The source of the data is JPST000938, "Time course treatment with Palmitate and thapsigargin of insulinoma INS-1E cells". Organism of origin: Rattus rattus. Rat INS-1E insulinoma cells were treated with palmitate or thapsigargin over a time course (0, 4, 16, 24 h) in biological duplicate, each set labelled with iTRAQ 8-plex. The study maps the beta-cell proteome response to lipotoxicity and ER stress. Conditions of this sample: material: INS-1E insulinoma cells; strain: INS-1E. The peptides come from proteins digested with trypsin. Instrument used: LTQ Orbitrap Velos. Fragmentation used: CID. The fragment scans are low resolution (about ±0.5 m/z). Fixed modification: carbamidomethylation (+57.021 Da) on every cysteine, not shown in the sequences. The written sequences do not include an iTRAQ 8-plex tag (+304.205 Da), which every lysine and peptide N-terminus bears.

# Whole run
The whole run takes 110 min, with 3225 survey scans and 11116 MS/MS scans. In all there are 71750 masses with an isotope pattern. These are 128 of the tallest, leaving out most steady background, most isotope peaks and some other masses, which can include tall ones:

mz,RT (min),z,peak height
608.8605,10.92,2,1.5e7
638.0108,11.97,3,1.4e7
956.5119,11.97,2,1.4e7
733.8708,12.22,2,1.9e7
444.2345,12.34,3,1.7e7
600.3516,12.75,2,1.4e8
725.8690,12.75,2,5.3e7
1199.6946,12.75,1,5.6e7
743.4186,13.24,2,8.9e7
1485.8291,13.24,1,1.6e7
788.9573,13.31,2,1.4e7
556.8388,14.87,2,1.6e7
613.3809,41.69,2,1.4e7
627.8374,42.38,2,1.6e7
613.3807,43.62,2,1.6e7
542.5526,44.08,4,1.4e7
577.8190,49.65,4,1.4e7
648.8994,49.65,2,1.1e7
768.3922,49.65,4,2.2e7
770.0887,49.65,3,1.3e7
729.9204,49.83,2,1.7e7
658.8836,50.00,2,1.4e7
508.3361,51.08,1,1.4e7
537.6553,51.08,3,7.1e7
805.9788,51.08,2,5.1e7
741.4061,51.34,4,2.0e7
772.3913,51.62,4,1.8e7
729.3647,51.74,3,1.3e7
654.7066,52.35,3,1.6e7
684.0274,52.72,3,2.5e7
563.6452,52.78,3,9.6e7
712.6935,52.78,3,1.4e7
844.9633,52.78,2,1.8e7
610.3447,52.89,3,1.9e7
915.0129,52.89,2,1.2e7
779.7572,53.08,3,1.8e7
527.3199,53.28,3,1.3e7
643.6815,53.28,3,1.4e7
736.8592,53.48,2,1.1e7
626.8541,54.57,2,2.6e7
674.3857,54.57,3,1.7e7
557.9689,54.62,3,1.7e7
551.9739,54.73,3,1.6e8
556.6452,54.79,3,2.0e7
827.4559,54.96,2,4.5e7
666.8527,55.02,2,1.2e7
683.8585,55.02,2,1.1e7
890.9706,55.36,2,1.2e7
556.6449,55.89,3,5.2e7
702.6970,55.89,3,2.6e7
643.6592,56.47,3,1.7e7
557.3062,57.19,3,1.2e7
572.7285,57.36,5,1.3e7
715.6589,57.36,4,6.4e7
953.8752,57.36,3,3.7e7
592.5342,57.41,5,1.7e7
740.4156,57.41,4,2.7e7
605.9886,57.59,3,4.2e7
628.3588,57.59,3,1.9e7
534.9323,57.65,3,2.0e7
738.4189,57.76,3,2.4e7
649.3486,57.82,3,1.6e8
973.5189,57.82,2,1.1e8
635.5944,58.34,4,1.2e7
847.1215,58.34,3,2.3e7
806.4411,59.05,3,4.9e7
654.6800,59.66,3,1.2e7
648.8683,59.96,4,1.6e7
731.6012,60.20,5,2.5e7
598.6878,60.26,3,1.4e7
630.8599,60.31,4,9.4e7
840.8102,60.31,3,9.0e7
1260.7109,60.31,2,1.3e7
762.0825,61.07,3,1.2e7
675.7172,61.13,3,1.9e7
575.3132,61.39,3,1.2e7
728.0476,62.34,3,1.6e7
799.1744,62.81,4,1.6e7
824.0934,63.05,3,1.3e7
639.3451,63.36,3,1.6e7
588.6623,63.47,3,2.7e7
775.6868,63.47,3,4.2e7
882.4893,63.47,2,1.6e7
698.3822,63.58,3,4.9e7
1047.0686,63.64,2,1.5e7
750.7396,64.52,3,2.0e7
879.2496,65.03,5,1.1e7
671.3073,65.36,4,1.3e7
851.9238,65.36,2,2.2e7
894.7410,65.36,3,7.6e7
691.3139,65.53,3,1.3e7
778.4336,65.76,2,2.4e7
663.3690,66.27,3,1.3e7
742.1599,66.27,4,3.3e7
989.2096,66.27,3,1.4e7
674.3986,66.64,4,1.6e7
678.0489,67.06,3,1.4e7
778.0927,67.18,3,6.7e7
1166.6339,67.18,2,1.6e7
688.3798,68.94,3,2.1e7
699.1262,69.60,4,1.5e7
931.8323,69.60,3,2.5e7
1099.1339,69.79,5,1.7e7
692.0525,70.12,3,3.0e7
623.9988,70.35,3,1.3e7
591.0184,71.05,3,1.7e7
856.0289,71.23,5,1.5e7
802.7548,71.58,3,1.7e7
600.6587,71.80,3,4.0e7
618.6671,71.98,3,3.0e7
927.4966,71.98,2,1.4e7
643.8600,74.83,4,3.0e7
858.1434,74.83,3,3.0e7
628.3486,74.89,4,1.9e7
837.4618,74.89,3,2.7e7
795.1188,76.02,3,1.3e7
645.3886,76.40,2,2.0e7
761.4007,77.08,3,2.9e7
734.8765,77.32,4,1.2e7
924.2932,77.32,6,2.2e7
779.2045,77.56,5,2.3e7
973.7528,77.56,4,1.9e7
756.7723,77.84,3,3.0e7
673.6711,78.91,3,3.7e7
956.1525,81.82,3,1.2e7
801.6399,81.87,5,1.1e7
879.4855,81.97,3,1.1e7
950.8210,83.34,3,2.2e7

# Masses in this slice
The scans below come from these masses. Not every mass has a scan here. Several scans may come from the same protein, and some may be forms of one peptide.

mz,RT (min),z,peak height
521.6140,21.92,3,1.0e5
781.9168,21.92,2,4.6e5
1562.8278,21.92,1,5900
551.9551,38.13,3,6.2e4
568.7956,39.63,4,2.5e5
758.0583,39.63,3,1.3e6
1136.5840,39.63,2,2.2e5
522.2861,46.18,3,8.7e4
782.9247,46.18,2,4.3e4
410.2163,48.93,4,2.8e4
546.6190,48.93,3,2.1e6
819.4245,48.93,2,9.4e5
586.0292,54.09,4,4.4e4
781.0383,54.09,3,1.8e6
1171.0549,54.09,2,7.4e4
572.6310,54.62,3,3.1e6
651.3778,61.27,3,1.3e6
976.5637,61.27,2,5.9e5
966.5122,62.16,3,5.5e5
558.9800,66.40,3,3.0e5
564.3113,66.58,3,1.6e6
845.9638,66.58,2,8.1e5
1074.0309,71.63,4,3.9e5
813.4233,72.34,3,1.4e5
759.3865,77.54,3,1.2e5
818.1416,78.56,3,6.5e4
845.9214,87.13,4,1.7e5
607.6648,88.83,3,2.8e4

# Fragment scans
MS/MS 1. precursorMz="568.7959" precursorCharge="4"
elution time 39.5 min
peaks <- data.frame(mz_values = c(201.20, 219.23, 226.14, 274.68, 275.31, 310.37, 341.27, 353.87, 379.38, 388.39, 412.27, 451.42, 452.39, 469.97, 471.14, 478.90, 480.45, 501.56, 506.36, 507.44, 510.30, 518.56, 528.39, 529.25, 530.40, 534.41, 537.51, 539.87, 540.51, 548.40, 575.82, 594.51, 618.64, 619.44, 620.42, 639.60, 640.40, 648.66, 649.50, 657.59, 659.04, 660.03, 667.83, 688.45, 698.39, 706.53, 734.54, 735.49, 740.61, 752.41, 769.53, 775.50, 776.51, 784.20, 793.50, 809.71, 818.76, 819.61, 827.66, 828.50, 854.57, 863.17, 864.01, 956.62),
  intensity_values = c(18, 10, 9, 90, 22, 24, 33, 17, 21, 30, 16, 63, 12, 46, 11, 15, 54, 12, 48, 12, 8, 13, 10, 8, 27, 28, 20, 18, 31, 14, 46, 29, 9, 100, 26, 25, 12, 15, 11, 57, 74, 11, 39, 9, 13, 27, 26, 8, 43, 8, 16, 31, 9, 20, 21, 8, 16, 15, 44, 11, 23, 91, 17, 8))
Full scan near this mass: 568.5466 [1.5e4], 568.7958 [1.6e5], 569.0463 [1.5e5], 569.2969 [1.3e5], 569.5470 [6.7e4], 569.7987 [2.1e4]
Call: GSGISSYENNPQDAPK
Match confidence: 99%
Source protein: Ectonucleoside triphosphate diphosphohydrolase 3 (Entpd3, A0A0G2K5S7, Rattus norvegicus)
Peaks accounted for: 310.37: y3^2 or b4^2, 451.42: y1, 452.39: y1 13C, 480.45: y6^2, 506.36: b3, 507.44: b3 13C, 530.40: y2-H2O, 534.41: b8-H2O^2, 537.51: y7^2, 548.40: y2, 594.51: y8^2, 619.44: y3 or b4, 657.59: b10^2, 659.04: y9^2, 688.45: b5-H2O, 706.53: b5, 734.54: y4, 735.49: y4 13C, 740.61: y10^2, 784.20: y11^2, 793.50: b6, 827.66: y12^2 or b13^2, 863.17: b14^2, 956.62: b7

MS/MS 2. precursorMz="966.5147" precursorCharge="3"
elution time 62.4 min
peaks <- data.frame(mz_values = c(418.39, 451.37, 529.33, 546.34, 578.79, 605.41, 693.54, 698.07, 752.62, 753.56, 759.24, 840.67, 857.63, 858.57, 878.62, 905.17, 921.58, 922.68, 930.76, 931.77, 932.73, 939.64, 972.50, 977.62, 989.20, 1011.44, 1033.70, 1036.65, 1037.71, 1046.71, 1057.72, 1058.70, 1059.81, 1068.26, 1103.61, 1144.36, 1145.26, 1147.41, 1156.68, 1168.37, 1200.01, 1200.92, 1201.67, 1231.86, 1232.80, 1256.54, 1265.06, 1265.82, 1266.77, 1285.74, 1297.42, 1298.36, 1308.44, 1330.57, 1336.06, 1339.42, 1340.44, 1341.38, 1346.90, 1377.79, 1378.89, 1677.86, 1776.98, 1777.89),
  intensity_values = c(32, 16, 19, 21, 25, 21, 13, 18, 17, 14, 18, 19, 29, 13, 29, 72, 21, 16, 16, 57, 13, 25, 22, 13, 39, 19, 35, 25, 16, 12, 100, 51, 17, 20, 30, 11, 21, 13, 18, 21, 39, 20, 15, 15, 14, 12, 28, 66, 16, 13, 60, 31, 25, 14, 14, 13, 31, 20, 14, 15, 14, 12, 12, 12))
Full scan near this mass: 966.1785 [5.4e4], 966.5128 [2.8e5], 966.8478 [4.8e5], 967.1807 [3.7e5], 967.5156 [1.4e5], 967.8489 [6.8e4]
Call: IQM[Oxidation]LDDTQEAFEVPQRAPGK
Match confidence: 99%
Source protein: FERM, ARHGEF and pleckstrin domain-containing protein 1 (Farp1, F1LYQ8, Rattus norvegicus)
Peaks accounted for: 418.39: b1, 451.37: y1, 529.33: b2-NH3 or y7^2, 546.34: b2, 605.41: y3, 693.54: b3, 698.07: b9^2 or y16^3, 752.62: y11^2, 921.58: b5, 931.77: y14^2, 989.20: y15^2, 1033.70: b15^2, 1036.65: b6, 1037.71: b6 13C, 1046.71: y16^2, 1057.72: y7, 1058.70: y7 13C, 1147.41: b17^2, 1156.68: y8, 1231.86: y19-H2O^2, 1265.82: b8, 1266.77: b8 13C, 1285.74: y9, 1377.79: b9-NH3, 1378.89: b9-NH3 13C

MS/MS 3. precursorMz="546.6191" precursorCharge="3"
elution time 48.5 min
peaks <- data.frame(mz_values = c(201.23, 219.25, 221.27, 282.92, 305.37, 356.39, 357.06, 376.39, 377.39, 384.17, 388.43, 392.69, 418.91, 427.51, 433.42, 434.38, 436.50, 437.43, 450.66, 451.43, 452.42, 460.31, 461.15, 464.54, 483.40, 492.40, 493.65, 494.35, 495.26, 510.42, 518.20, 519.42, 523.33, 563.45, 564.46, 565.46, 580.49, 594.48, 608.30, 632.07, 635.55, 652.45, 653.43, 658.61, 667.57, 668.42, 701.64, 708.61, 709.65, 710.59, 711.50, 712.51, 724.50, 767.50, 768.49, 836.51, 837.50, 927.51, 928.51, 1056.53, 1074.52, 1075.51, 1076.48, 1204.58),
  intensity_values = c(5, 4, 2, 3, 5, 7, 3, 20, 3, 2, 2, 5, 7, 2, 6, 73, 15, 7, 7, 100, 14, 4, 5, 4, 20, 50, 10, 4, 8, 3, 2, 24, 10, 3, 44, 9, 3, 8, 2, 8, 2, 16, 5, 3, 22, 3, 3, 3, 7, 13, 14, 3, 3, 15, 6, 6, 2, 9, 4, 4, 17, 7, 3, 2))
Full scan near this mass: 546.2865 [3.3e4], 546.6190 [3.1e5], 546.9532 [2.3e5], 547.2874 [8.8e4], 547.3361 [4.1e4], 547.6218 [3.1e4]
Call: AFEDCM[Oxidation]LK
Match confidence: 99%
Source protein: Ectonucleoside triphosphate diphosphohydrolase 3 (Entpd3, A0A0G2K5S7, Rattus norvegicus)
Peaks accounted for: 282.92: y2^2, 356.39: y3^2, 376.39: b1, 377.39: b1 13C, 433.42: y1-H2O, 434.38: y1-NH3, 436.50: y4^2, 451.43: y1, 452.42: y1 13C, 493.65: y5^2, 523.33: b2, 564.46: y2, 565.46: y2 13C, 594.48: b7^2, 632.07: y7^2, 652.45: b3, 653.43: b3 13C, 711.50: y3, 712.51: y3 13C, 767.50: b4, 768.49: b4 13C, 927.51: b5, 928.51: b5 13C, 1056.53: b6-H2O, 1074.52: b6, 1075.51: b6 13C

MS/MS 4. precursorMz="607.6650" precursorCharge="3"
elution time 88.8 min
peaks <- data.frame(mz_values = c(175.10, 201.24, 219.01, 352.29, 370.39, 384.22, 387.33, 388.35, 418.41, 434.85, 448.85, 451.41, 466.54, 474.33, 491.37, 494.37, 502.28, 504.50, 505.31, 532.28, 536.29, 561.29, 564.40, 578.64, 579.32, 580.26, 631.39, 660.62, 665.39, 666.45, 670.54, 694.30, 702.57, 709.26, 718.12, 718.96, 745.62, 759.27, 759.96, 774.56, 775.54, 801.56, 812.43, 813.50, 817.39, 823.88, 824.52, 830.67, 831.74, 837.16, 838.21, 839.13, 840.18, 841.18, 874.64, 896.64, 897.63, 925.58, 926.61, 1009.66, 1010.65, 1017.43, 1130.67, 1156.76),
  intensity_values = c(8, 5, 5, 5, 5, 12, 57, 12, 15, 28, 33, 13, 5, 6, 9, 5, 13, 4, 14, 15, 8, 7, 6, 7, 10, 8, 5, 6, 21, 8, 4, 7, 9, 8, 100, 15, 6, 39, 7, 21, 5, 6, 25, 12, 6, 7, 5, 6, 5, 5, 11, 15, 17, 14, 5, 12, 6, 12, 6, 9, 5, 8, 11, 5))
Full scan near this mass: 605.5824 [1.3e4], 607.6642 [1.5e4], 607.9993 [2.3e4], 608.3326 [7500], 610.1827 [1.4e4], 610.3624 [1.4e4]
Call: INVNEIFYDLVR with a sodium ion in place of a proton (+21.982 Da); the site is not settled
Match confidence: 90%
Source protein: Ras-related protein Rap-1A (Rap1a, P62836, Rattus norvegicus) (or a close relative)
Peaks accounted for: 175.10: y1, 387.33: y3, 388.35: y3 13C, 418.41: b1, 448.85: b5^2, 502.28: y4, 505.31: b6^2, 532.28: b2, 631.39: b3, 660.62: b8^2, 665.39: y5, 666.45: y5 13C, 702.57: y11^2, 718.12: b9^2, 745.62: b4, 774.56: b10^2, 812.43: y6, 813.50: y6 13C, 823.88: b11^2, 896.64: b5, 897.63: b5 13C, 925.58: y7, 926.61: y7 13C, 1009.66: b6, 1010.65: b6 13C, 1156.76: b7

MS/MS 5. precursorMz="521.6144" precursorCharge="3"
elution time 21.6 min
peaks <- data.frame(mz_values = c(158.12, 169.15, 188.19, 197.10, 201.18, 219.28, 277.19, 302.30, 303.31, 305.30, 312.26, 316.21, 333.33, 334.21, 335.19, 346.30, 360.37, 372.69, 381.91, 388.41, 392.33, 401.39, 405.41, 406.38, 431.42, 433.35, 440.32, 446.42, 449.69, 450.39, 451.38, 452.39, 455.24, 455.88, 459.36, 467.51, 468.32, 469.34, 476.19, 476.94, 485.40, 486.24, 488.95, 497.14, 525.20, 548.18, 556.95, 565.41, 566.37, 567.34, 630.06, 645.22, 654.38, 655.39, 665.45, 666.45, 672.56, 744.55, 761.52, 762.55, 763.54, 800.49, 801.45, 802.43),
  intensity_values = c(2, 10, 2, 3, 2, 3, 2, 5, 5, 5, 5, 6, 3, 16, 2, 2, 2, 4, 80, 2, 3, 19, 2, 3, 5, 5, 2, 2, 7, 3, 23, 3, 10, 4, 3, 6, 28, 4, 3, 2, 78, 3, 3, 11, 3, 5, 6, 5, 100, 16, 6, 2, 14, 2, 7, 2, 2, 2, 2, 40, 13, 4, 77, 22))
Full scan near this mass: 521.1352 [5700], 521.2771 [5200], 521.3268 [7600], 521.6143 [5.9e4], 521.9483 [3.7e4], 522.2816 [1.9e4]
Call: YGEM[Oxidation]PVDK
Match confidence: 99%
Source protein: Scaffold protein ILK (Ilk, Q99J82, Rattus norvegicus)
Peaks accounted for: 381.91: y4^2, 401.39: b4^2, 433.35: y1-H2O, 440.32: a1, 451.38: y1, 452.39: y1 13C, 455.24: y5^2, 468.32: b1, 469.34: b1 13C, 566.37: y2, 567.34: y2 13C, 654.38: b3, 655.39: b3 13C, 665.45: y3, 666.45: y3 13C, 762.55: y4, 763.54: y4 13C, 801.45: b4, 802.43: b4 13C

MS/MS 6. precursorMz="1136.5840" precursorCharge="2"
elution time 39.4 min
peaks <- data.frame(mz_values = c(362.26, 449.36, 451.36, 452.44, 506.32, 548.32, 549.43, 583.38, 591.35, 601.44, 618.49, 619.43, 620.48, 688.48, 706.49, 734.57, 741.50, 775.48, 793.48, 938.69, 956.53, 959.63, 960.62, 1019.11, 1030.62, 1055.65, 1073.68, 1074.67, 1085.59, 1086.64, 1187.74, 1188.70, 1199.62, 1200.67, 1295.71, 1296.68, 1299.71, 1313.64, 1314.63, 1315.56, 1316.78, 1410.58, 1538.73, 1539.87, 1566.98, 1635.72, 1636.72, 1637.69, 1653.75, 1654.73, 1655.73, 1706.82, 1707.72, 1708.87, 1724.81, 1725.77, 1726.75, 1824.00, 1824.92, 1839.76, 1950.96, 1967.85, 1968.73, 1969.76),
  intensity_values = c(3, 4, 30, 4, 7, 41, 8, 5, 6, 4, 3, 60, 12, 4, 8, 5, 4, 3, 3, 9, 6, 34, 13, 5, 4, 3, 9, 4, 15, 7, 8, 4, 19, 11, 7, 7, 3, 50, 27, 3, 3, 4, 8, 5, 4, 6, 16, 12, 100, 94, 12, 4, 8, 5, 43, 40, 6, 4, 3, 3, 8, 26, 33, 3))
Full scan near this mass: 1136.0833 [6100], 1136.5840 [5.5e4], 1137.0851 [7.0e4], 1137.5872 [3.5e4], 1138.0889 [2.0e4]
The same neutral mass as scan 1, in a different charge state and at about the same time. The peaks in common include scan 1's b3, b5, b6, b7, y1, y2 and y4.
Call: GSGISSYENNPQDAPK
Match confidence: 99%
Source protein: Ectonucleoside triphosphate diphosphohydrolase 3 (Entpd3, A0A0G2K5S7, Rattus norvegicus)
Peaks accounted for: 362.26: b1, 449.36: b2, 451.36: y1, 452.44: y1 13C, 506.32: b3, 548.32: y2, 549.43: y2 13C, 591.35: a4, 619.43: y3 or b4, 688.48: b5-H2O, 706.49: b5, 734.57: y4, 775.48: b6-H2O, 793.48: b6, 938.69: b7-H2O, 956.53: b7, 959.63: y6, 960.62: y6 13C, 1055.65: y7-H2O, 1073.68: y7, 1074.67: y7 13C, 1085.59: b8, 1086.64: b8 13C, 1187.74: y8, 1188.70: y8 13C, 1199.62: b9, 1200.67: b9 13C, 1295.71: b10-H2O, 1296.68: b10-NH3, 1299.71: y9-NH3, 1313.64: b10, 1314.63: b10 13C, 1410.58: b11, 1538.73: b12, 1539.87: b12 13C, 1636.72: b13-NH3 or y12-NH3, 1653.75: y12 or b13, 1706.82: b14-H2O, 1707.72: b14-NH3, 1708.87: b14-NH3 13C, 1724.81: b14, 1725.77: b14 13C, 1824.00: y14, 1824.92: y14 13C

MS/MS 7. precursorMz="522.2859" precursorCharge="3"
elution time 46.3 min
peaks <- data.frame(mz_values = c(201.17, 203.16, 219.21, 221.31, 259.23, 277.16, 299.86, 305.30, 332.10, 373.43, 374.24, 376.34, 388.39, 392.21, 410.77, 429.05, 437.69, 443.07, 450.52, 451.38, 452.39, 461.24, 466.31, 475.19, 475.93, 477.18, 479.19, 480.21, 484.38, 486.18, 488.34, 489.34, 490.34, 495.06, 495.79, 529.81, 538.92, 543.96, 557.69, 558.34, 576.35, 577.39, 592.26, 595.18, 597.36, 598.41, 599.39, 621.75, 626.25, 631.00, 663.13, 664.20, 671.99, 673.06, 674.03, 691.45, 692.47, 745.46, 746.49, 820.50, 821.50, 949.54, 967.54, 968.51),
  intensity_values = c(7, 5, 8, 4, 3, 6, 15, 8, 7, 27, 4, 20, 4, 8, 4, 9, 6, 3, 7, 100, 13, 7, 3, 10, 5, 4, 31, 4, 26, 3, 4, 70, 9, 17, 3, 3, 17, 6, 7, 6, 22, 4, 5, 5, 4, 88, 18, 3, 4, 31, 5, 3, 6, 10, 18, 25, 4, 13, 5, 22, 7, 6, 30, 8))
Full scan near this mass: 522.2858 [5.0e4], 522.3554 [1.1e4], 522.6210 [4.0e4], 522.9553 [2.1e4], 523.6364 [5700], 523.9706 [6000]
Call: AISDEM[Oxidation]FK
Match confidence: 99%
Source protein: Dystonin (Dst, A0A8I5ZQD4, Rattus norvegicus)
Peaks accounted for: 299.86: y2^2, 373.43: y3^2, 376.34: b1, 410.77: b5^2, 451.38: y1, 452.39: y1 13C, 475.19: b6-H2O^2, 484.38: b6^2, 489.34: b2, 490.34: b2 13C, 495.06: y5^2, 538.92: y6^2, 576.35: b3, 577.39: b3 13C, 598.41: y2, 599.39: y2 13C, 691.45: b4, 692.47: b4 13C, 745.46: y3, 746.49: y3 13C, 820.50: b5, 821.50: b5 13C, 949.54: b6-H2O, 967.54: b6, 968.51: b6 13C

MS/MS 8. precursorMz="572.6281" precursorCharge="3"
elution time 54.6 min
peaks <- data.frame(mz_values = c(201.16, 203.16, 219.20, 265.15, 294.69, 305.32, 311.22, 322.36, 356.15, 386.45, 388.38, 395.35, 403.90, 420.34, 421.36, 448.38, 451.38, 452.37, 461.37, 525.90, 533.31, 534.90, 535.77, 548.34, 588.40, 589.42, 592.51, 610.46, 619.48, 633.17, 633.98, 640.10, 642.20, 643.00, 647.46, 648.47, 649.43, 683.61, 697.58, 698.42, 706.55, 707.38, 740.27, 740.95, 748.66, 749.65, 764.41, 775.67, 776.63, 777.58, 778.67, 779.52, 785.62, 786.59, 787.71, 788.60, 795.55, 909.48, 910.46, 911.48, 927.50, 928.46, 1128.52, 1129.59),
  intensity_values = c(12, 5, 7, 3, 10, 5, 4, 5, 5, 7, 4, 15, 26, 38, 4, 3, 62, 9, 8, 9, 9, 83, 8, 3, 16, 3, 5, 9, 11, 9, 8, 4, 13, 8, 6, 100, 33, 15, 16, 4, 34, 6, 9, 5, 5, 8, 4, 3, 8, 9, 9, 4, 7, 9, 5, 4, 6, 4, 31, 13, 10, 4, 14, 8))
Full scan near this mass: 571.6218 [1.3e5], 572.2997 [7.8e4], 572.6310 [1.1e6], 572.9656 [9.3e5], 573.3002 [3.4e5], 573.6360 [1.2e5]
Call: DLDFDW[Dioxidation]HK
Match confidence: 90%
Source protein: Dystonin (Dst, A0A8I5ZQD4, Rattus norvegicus)
Peaks accounted for: 294.69: y2^2, 395.35: y6^3, 403.90: y3^2, 420.34: b1, 421.36: b1 13C, 451.38: y1, 452.37: y1 13C, 461.37: y4^2, 525.90: y5-H2O^2, 533.31: b2, 534.90: y5^2, 588.40: y2, 589.42: y2 13C, 592.51: y6^2, 633.17: b7^2, 648.47: b3, 649.43: b3 13C, 795.55: b4, 910.46: b5, 911.48: b5 13C, 1128.52: b6, 1129.59: b6 13C

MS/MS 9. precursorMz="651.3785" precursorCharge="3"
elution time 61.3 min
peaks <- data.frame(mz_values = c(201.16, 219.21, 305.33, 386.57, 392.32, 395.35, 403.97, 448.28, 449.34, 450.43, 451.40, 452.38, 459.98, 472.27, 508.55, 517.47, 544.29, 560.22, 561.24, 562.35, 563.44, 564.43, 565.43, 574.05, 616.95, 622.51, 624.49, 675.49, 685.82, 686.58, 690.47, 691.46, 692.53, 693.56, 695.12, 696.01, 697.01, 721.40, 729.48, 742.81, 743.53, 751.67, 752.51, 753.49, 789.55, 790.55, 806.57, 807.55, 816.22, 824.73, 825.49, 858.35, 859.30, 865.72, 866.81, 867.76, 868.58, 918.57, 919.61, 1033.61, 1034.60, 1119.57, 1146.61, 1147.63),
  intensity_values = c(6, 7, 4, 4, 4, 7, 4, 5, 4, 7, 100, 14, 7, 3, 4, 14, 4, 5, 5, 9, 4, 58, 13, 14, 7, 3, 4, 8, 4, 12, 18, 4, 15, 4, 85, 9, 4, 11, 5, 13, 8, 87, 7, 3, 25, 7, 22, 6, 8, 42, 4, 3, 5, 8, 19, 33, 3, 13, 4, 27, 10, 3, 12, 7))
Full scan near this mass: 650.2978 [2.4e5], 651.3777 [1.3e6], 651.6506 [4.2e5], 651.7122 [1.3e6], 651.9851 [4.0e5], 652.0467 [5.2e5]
Call: SGLQVEDLNQLK
Match confidence: 99%
Source protein: tetrahydrofolate synthase (Fpgs, A0ABK0LTV5, Rattus norvegicus)
Peaks accounted for: 392.32: b1, 451.40: y1, 452.38: y1 13C, 459.98: b6^2, 517.47: b7^2, 562.35: b3, 563.44: b3 13C, 564.43: y2, 565.43: y2 13C, 574.05: b8^2, 675.49: y3-NH3, 690.47: b4, 691.46: b4 13C, 692.53: y3, 693.56: y3 13C, 695.12: b10^2, 751.67: b11^2, 789.55: b5, 790.55: b5 13C, 806.57: y4, 807.55: y4 13C, 918.57: b6, 1033.61: b7, 1146.61: b8, 1147.63: b8 13C

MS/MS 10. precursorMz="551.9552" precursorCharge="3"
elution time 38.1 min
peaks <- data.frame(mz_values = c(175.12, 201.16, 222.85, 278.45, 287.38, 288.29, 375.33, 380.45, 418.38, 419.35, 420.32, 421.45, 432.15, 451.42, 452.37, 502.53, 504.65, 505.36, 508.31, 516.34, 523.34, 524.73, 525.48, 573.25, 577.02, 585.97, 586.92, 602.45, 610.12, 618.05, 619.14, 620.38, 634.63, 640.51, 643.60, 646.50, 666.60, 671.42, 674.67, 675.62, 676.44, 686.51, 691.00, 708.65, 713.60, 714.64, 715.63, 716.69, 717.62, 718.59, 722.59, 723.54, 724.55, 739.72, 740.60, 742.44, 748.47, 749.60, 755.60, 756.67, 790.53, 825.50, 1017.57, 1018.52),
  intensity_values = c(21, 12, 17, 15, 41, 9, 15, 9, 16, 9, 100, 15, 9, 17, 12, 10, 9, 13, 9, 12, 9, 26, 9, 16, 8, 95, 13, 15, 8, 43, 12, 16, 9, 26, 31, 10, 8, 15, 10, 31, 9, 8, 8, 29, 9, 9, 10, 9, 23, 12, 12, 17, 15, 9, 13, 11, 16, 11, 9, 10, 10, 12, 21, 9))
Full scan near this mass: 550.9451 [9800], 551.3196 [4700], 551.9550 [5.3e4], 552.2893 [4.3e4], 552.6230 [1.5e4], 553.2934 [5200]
Call: unassigned

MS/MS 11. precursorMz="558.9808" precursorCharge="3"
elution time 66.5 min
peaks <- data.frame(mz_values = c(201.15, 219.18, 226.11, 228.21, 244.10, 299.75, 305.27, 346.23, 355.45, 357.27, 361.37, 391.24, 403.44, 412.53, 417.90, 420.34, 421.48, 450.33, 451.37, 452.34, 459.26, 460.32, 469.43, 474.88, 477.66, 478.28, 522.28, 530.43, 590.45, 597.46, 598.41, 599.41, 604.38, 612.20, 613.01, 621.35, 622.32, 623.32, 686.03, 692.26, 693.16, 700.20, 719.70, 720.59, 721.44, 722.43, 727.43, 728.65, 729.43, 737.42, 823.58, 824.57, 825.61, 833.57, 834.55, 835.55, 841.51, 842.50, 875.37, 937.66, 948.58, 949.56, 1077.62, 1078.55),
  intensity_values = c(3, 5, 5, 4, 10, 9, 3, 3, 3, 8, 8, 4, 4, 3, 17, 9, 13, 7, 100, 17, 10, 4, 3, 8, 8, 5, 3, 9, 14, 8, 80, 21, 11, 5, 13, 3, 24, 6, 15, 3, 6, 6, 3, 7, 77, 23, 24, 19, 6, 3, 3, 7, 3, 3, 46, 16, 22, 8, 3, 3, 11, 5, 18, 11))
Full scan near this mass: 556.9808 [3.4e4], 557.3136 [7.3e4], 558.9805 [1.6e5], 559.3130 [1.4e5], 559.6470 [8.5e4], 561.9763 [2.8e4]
Call: DW[Oxidation]VLNEFK
Match confidence: 90%
Source protein: Probable ATP-dependent RNA helicase DDX5 (Ddx5, A0A8I6G4Y3, Rattus norvegicus)
Peaks accounted for: 299.75: y2^2, 417.90: b4^2, 420.34: b1, 421.48: y4^2, 451.37: y1, 452.34: y1 13C, 474.88: b5^2, 530.43: b6-H2O^2, 598.41: y2, 599.41: y2 13C, 613.01: b7^2, 622.32: b2, 623.32: b2 13C, 721.44: b3, 722.43: b3 13C, 727.43: y3, 834.55: b4, 835.55: b4 13C, 841.51: y4, 842.50: y4 13C, 948.58: b5, 949.56: b5 13C, 1077.62: b6, 1078.55: b6 13C

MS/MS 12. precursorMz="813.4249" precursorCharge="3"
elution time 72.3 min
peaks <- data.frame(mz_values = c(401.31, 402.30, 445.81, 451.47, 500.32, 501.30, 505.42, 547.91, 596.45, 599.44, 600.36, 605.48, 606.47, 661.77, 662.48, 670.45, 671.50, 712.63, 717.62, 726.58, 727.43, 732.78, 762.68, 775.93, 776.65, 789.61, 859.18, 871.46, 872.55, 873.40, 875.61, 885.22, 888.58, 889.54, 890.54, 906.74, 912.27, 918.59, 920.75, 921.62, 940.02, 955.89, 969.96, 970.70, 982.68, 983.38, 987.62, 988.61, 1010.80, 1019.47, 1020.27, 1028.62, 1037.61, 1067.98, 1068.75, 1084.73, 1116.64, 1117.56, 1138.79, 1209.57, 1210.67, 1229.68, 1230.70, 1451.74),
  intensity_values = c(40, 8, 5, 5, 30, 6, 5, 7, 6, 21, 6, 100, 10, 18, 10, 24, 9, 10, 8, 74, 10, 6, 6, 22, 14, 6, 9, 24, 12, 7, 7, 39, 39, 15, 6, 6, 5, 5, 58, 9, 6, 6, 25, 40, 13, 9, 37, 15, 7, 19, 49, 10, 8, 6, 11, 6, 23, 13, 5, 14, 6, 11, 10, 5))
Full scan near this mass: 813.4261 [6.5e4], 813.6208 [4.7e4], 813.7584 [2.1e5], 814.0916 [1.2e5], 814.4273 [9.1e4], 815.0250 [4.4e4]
Call: RAEQTFGDLEVW[Dioxidation]AVVPER
Match confidence: 90%
Source protein: Pre-mRNA processing factor 40 homolog B (Prpf40b, A0ABK0M0G0, Rattus norvegicus)
Peaks accounted for: 401.31: y3, 402.30: y3 13C, 445.81: b5^2, 500.32: y4, 501.30: y4 13C, 547.91: b7^2, 599.44: y5, 600.36: y5 13C, 605.48: b8^2, 661.77: b9^2, 670.45: y6, 671.50: y6 13C, 717.62: b10-H2O^2, 726.58: b10^2, 775.93: b11^2, 789.61: b4, 871.46: y7-NH3, 885.22: b12^2, 888.58: y7, 920.75: b13^2, 969.96: b14^2, 987.62: y8, 988.61: y8 13C, 1010.80: b15-H2O^2, 1019.47: b15^2, 1037.61: b6, 1116.64: y9, 1117.56: y9 13C, 1209.57: b8, 1210.67: b8 13C, 1229.68: y10, 1230.70: y10 13C, 1451.74: b10

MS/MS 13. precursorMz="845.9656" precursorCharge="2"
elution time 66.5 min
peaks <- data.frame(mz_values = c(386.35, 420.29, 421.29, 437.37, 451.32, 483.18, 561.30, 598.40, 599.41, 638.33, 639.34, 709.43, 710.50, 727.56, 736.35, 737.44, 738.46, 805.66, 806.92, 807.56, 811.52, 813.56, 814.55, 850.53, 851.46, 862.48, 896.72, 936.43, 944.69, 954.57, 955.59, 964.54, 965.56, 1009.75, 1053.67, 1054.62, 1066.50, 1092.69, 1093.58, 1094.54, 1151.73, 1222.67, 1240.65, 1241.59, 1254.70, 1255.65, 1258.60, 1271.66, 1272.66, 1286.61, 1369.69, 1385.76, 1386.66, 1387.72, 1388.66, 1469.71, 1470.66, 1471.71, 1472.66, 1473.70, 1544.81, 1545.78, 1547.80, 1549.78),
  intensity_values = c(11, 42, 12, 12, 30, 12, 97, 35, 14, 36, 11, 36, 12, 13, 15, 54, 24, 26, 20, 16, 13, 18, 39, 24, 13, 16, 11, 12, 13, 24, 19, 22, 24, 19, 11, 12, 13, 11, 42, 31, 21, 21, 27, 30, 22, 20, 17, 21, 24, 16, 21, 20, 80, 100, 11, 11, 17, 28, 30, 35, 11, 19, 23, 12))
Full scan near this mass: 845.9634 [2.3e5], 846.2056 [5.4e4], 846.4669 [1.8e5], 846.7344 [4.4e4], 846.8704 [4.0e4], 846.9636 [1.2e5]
Compared with scan 11, the neutral mass is about 16.00 Da heavier. Shared peaks include that scan's b1, y1, y2 and y3. Shifted by that mass: that scan's b2 to 638.33, b3 to 737.44, b4 to 850.53, b5 to 964.54, b6 to 1093.58.
Call: DW[Dioxidation]VLNEFK
Match confidence: 90%
Source protein: Probable ATP-dependent RNA helicase DDX5 (Ddx5, A0A8I6G4Y3, Rattus norvegicus)
Peaks accounted for: 420.29: b1, 451.32: y1, 598.40: y2, 599.41: y2 13C, 638.33: b2, 639.34: b2 13C, 709.43: a3, 727.56: y3, 737.44: b3, 738.46: b3 13C, 850.53: b4, 851.46: b4 13C, 954.57: y5, 955.59: y5 13C, 964.54: b5, 1053.67: y6, 1093.58: b6, 1094.54: b6 13C, 1222.67: b7-H2O, 1240.65: b7, 1254.70: y7-NH3, 1255.65: y7-NH3 13C, 1271.66: y7

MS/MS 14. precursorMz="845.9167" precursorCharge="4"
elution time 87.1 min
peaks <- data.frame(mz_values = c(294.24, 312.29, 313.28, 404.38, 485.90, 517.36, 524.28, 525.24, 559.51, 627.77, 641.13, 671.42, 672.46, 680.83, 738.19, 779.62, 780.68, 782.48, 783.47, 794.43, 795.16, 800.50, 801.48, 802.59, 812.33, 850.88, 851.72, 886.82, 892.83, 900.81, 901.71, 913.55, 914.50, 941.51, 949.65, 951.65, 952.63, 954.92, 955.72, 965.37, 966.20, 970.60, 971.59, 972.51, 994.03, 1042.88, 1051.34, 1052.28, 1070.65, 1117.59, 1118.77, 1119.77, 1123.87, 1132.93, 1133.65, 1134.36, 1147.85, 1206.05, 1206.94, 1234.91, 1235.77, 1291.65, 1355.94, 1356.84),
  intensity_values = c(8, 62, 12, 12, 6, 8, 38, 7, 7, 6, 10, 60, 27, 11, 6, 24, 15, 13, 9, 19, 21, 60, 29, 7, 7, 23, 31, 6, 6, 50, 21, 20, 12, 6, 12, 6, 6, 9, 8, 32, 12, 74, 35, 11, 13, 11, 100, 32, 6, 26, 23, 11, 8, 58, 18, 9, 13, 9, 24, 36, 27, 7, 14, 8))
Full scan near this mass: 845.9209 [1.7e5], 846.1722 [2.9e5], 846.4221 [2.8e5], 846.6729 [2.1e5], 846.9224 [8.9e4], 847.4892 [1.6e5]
Call: VLFDAVCNHLNLVEGDYFGLEFPDHR
Match confidence: 99%
Source protein: FERM, ARHGEF and pleckstrin domain-containing protein 1 (Farp1, F1LYQ8, Rattus norvegicus)
Peaks accounted for: 294.24: y2-H2O, 312.29: y2, 404.38: b1, 485.90: y8^2, 517.36: b2, 524.28: y4, 525.24: y4 13C, 559.51: y9^2, 641.13: y10^2, 671.42: y5, 672.46: y5 13C, 779.62: b4, 780.68: b4 13C, 782.48: y6-H2O or y13-H2O^2, 794.43: b11^2, 800.50: y6, 801.48: y6 13C, 900.81: b13^2, 913.55: y7, 914.50: y7 13C, 949.65: b6, 965.37: b14^2, 970.60: y8, 971.59: y8 13C, 1051.34: b16^2, 1070.65: y18-H2O^2, 1117.59: y9, 1123.87: b17-H2O^2, 1132.93: b17^2, 1206.05: b18^2, 1234.91: b19^2, 1355.94: b21^2

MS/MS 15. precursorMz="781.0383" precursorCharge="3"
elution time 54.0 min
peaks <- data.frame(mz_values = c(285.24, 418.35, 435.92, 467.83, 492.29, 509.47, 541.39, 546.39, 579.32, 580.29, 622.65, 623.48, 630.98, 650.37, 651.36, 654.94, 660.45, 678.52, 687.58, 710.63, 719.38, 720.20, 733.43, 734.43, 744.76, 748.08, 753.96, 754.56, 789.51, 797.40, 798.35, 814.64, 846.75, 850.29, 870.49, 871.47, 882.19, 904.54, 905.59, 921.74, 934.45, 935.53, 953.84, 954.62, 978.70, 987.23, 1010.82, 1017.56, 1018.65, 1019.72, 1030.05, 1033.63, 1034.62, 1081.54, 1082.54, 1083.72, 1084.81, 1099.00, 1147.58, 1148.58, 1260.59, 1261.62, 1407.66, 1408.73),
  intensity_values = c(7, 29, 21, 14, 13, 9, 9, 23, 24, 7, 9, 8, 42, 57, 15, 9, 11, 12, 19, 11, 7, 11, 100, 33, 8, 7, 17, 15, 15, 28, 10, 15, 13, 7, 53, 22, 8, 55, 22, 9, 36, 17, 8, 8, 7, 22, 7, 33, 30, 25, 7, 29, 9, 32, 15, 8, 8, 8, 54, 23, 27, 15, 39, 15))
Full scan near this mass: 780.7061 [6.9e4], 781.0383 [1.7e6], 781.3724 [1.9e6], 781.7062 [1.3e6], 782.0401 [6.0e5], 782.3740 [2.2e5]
Call: LQNEDENIFHM[Oxidation]ASSTER
Match confidence: 99%
Source protein: BCLAF1 and THRAP3 family member 3 (Bclaf3, B2GUW9, Rattus norvegicus)
Peaks accounted for: 418.35: b1, 467.83: y8^2, 492.29: y4, 541.39: y9^2, 546.39: b2, 579.32: y5, 580.29: y5 13C, 630.98: b8^2, 650.37: y6, 651.36: y6 13C, 654.94: y11^2, 660.45: b3, 719.38: y12^2, 789.51: b4, 797.40: y7, 798.35: y7 13C, 846.75: b11^2, 882.19: b12^2, 904.54: b5, 905.59: b5 13C, 934.45: y8, 935.53: y8 13C, 1033.63: b6, 1034.62: b6 13C, 1081.54: y9, 1082.54: y9 13C, 1147.58: b7, 1148.58: b7 13C, 1260.59: b8, 1261.62: b8 13C, 1407.66: b9, 1408.73: b9 13C

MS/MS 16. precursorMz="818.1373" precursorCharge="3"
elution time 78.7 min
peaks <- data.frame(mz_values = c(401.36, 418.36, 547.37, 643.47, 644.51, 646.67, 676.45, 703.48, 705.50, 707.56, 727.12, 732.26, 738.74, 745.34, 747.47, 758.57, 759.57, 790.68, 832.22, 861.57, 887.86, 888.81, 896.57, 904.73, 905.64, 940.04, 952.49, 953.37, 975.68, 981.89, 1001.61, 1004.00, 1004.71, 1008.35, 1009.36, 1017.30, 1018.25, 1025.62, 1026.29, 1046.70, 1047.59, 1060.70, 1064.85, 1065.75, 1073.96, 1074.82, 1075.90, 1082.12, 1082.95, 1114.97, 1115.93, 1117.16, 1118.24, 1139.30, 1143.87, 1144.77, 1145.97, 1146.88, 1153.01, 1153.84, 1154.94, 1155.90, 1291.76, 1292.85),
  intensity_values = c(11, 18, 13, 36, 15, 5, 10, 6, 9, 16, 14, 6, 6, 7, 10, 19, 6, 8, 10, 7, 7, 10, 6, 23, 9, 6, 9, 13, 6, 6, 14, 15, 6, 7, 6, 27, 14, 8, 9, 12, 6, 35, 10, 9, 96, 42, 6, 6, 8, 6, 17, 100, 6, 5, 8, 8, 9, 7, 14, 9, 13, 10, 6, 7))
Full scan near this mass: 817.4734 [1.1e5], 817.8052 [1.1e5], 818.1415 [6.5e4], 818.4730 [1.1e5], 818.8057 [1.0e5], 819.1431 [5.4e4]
Call: LEEANNALTKDIELLR isolated at M+2
Match confidence: 90%
Alternative assignments: LEEANN[Deamidated]ALTKDIELLR isolated at M+1 - 5%
Source protein: Rho-associated protein kinase 1 (Rock1, Q63644, Rattus norvegicus)
Fragments explained for the leading candidate: 401.36: y3, 418.36: b1, 547.37: b2, 643.47: y5, 644.51: y5 13C, 646.67: y8^2, 676.45: b3, 738.74: y10^2, 747.47: b4, 758.57: y6, 759.57: y6 13C, 861.57: b5, 904.73: b11^2, 975.68: b6, 1017.30: y15^2, 1025.62: b13^2, 1046.70: b7, 1047.59: b7 13C, 1082.12: b14^2, 1291.76: y8

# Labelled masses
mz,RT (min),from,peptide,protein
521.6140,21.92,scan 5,YGEM[Oxidation]PVDK,Ilk
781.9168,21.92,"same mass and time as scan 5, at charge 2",YGEM[Oxidation]PVDK,Ilk
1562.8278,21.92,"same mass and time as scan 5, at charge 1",YGEM[Oxidation]PVDK,Ilk
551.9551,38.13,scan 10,unassigned,-
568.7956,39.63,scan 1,GSGISSYENNPQDAPK,Entpd3
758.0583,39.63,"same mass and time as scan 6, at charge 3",GSGISSYENNPQDAPK,Entpd3
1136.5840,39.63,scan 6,GSGISSYENNPQDAPK,Entpd3
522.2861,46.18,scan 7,AISDEM[Oxidation]FK,Dst
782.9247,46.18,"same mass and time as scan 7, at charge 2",AISDEM[Oxidation]FK,Dst
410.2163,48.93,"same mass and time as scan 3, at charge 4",AFEDCM[Oxidation]LK,Entpd3
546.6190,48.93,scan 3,AFEDCM[Oxidation]LK,Entpd3
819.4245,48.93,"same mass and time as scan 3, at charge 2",AFEDCM[Oxidation]LK,Entpd3
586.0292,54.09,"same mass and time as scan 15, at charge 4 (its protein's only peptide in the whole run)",LQNEDENIFHM[Oxidation]ASSTER,Bclaf3 (rests on one peptide)
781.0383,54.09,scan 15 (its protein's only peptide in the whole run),LQNEDENIFHM[Oxidation]ASSTER,Bclaf3 (rests on one peptide)
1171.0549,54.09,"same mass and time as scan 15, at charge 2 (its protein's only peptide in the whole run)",LQNEDENIFHM[Oxidation]ASSTER,Bclaf3 (rests on one peptide)
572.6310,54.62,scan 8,DLDFDW[Dioxidation]HK,Dst
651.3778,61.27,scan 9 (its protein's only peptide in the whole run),SGLQVEDLNQLK,Fpgs (rests on one peptide)
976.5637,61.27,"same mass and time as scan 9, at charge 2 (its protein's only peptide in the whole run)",SGLQVEDLNQLK,Fpgs (rests on one peptide)
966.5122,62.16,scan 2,IQM[Oxidation]LDDTQEAFEVPQRAPGK,Farp1
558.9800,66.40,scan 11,DW[Oxidation]VLNEFK,Ddx5
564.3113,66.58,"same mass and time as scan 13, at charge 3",DW[Dioxidation]VLNEFK,Ddx5
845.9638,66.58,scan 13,DW[Dioxidation]VLNEFK,Ddx5
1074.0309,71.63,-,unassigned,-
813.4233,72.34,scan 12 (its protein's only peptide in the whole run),RAEQTFGDLEVW[Dioxidation]AVVPER,Prpf40b (rests on one peptide)
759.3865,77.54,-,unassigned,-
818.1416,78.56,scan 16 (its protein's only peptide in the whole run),LEEANNALTKDIELLR isolated at M+2,Rock1 (rests on one peptide)
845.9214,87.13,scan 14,VLFDAVCNHLNLVEGDYFGLEFPDHR,Farp1
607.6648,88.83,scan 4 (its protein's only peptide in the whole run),INVNEIFYDLVR with a sodium ion in place of a proton (+21.982 Da) (unlocalised),Rap1a (or a close relative) (rests on one peptide)

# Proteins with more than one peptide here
- Scans 1, 3 and 6: 2 peptides of Ectonucleoside triphosphate diphosphohydrolase 3 (Entpd3, A0A0G2K5S7, Rattus norvegicus). These scans cover residues 100-123 of its 533 residues.
- Scans 2 and 14: 2 peptides of FERM, ARHGEF and pleckstrin domain-containing protein 1 (Farp1, F1LYQ8, Rattus norvegicus). These scans cover residues 44-89 of its 1049 residues.
- Scans 7 and 8: 2 peptides of Dystonin (Dst, A0A8I5ZQD4, Rattus norvegicus). These scans cover residues 1418-1425 and 1431-1438 of its 7701 residues.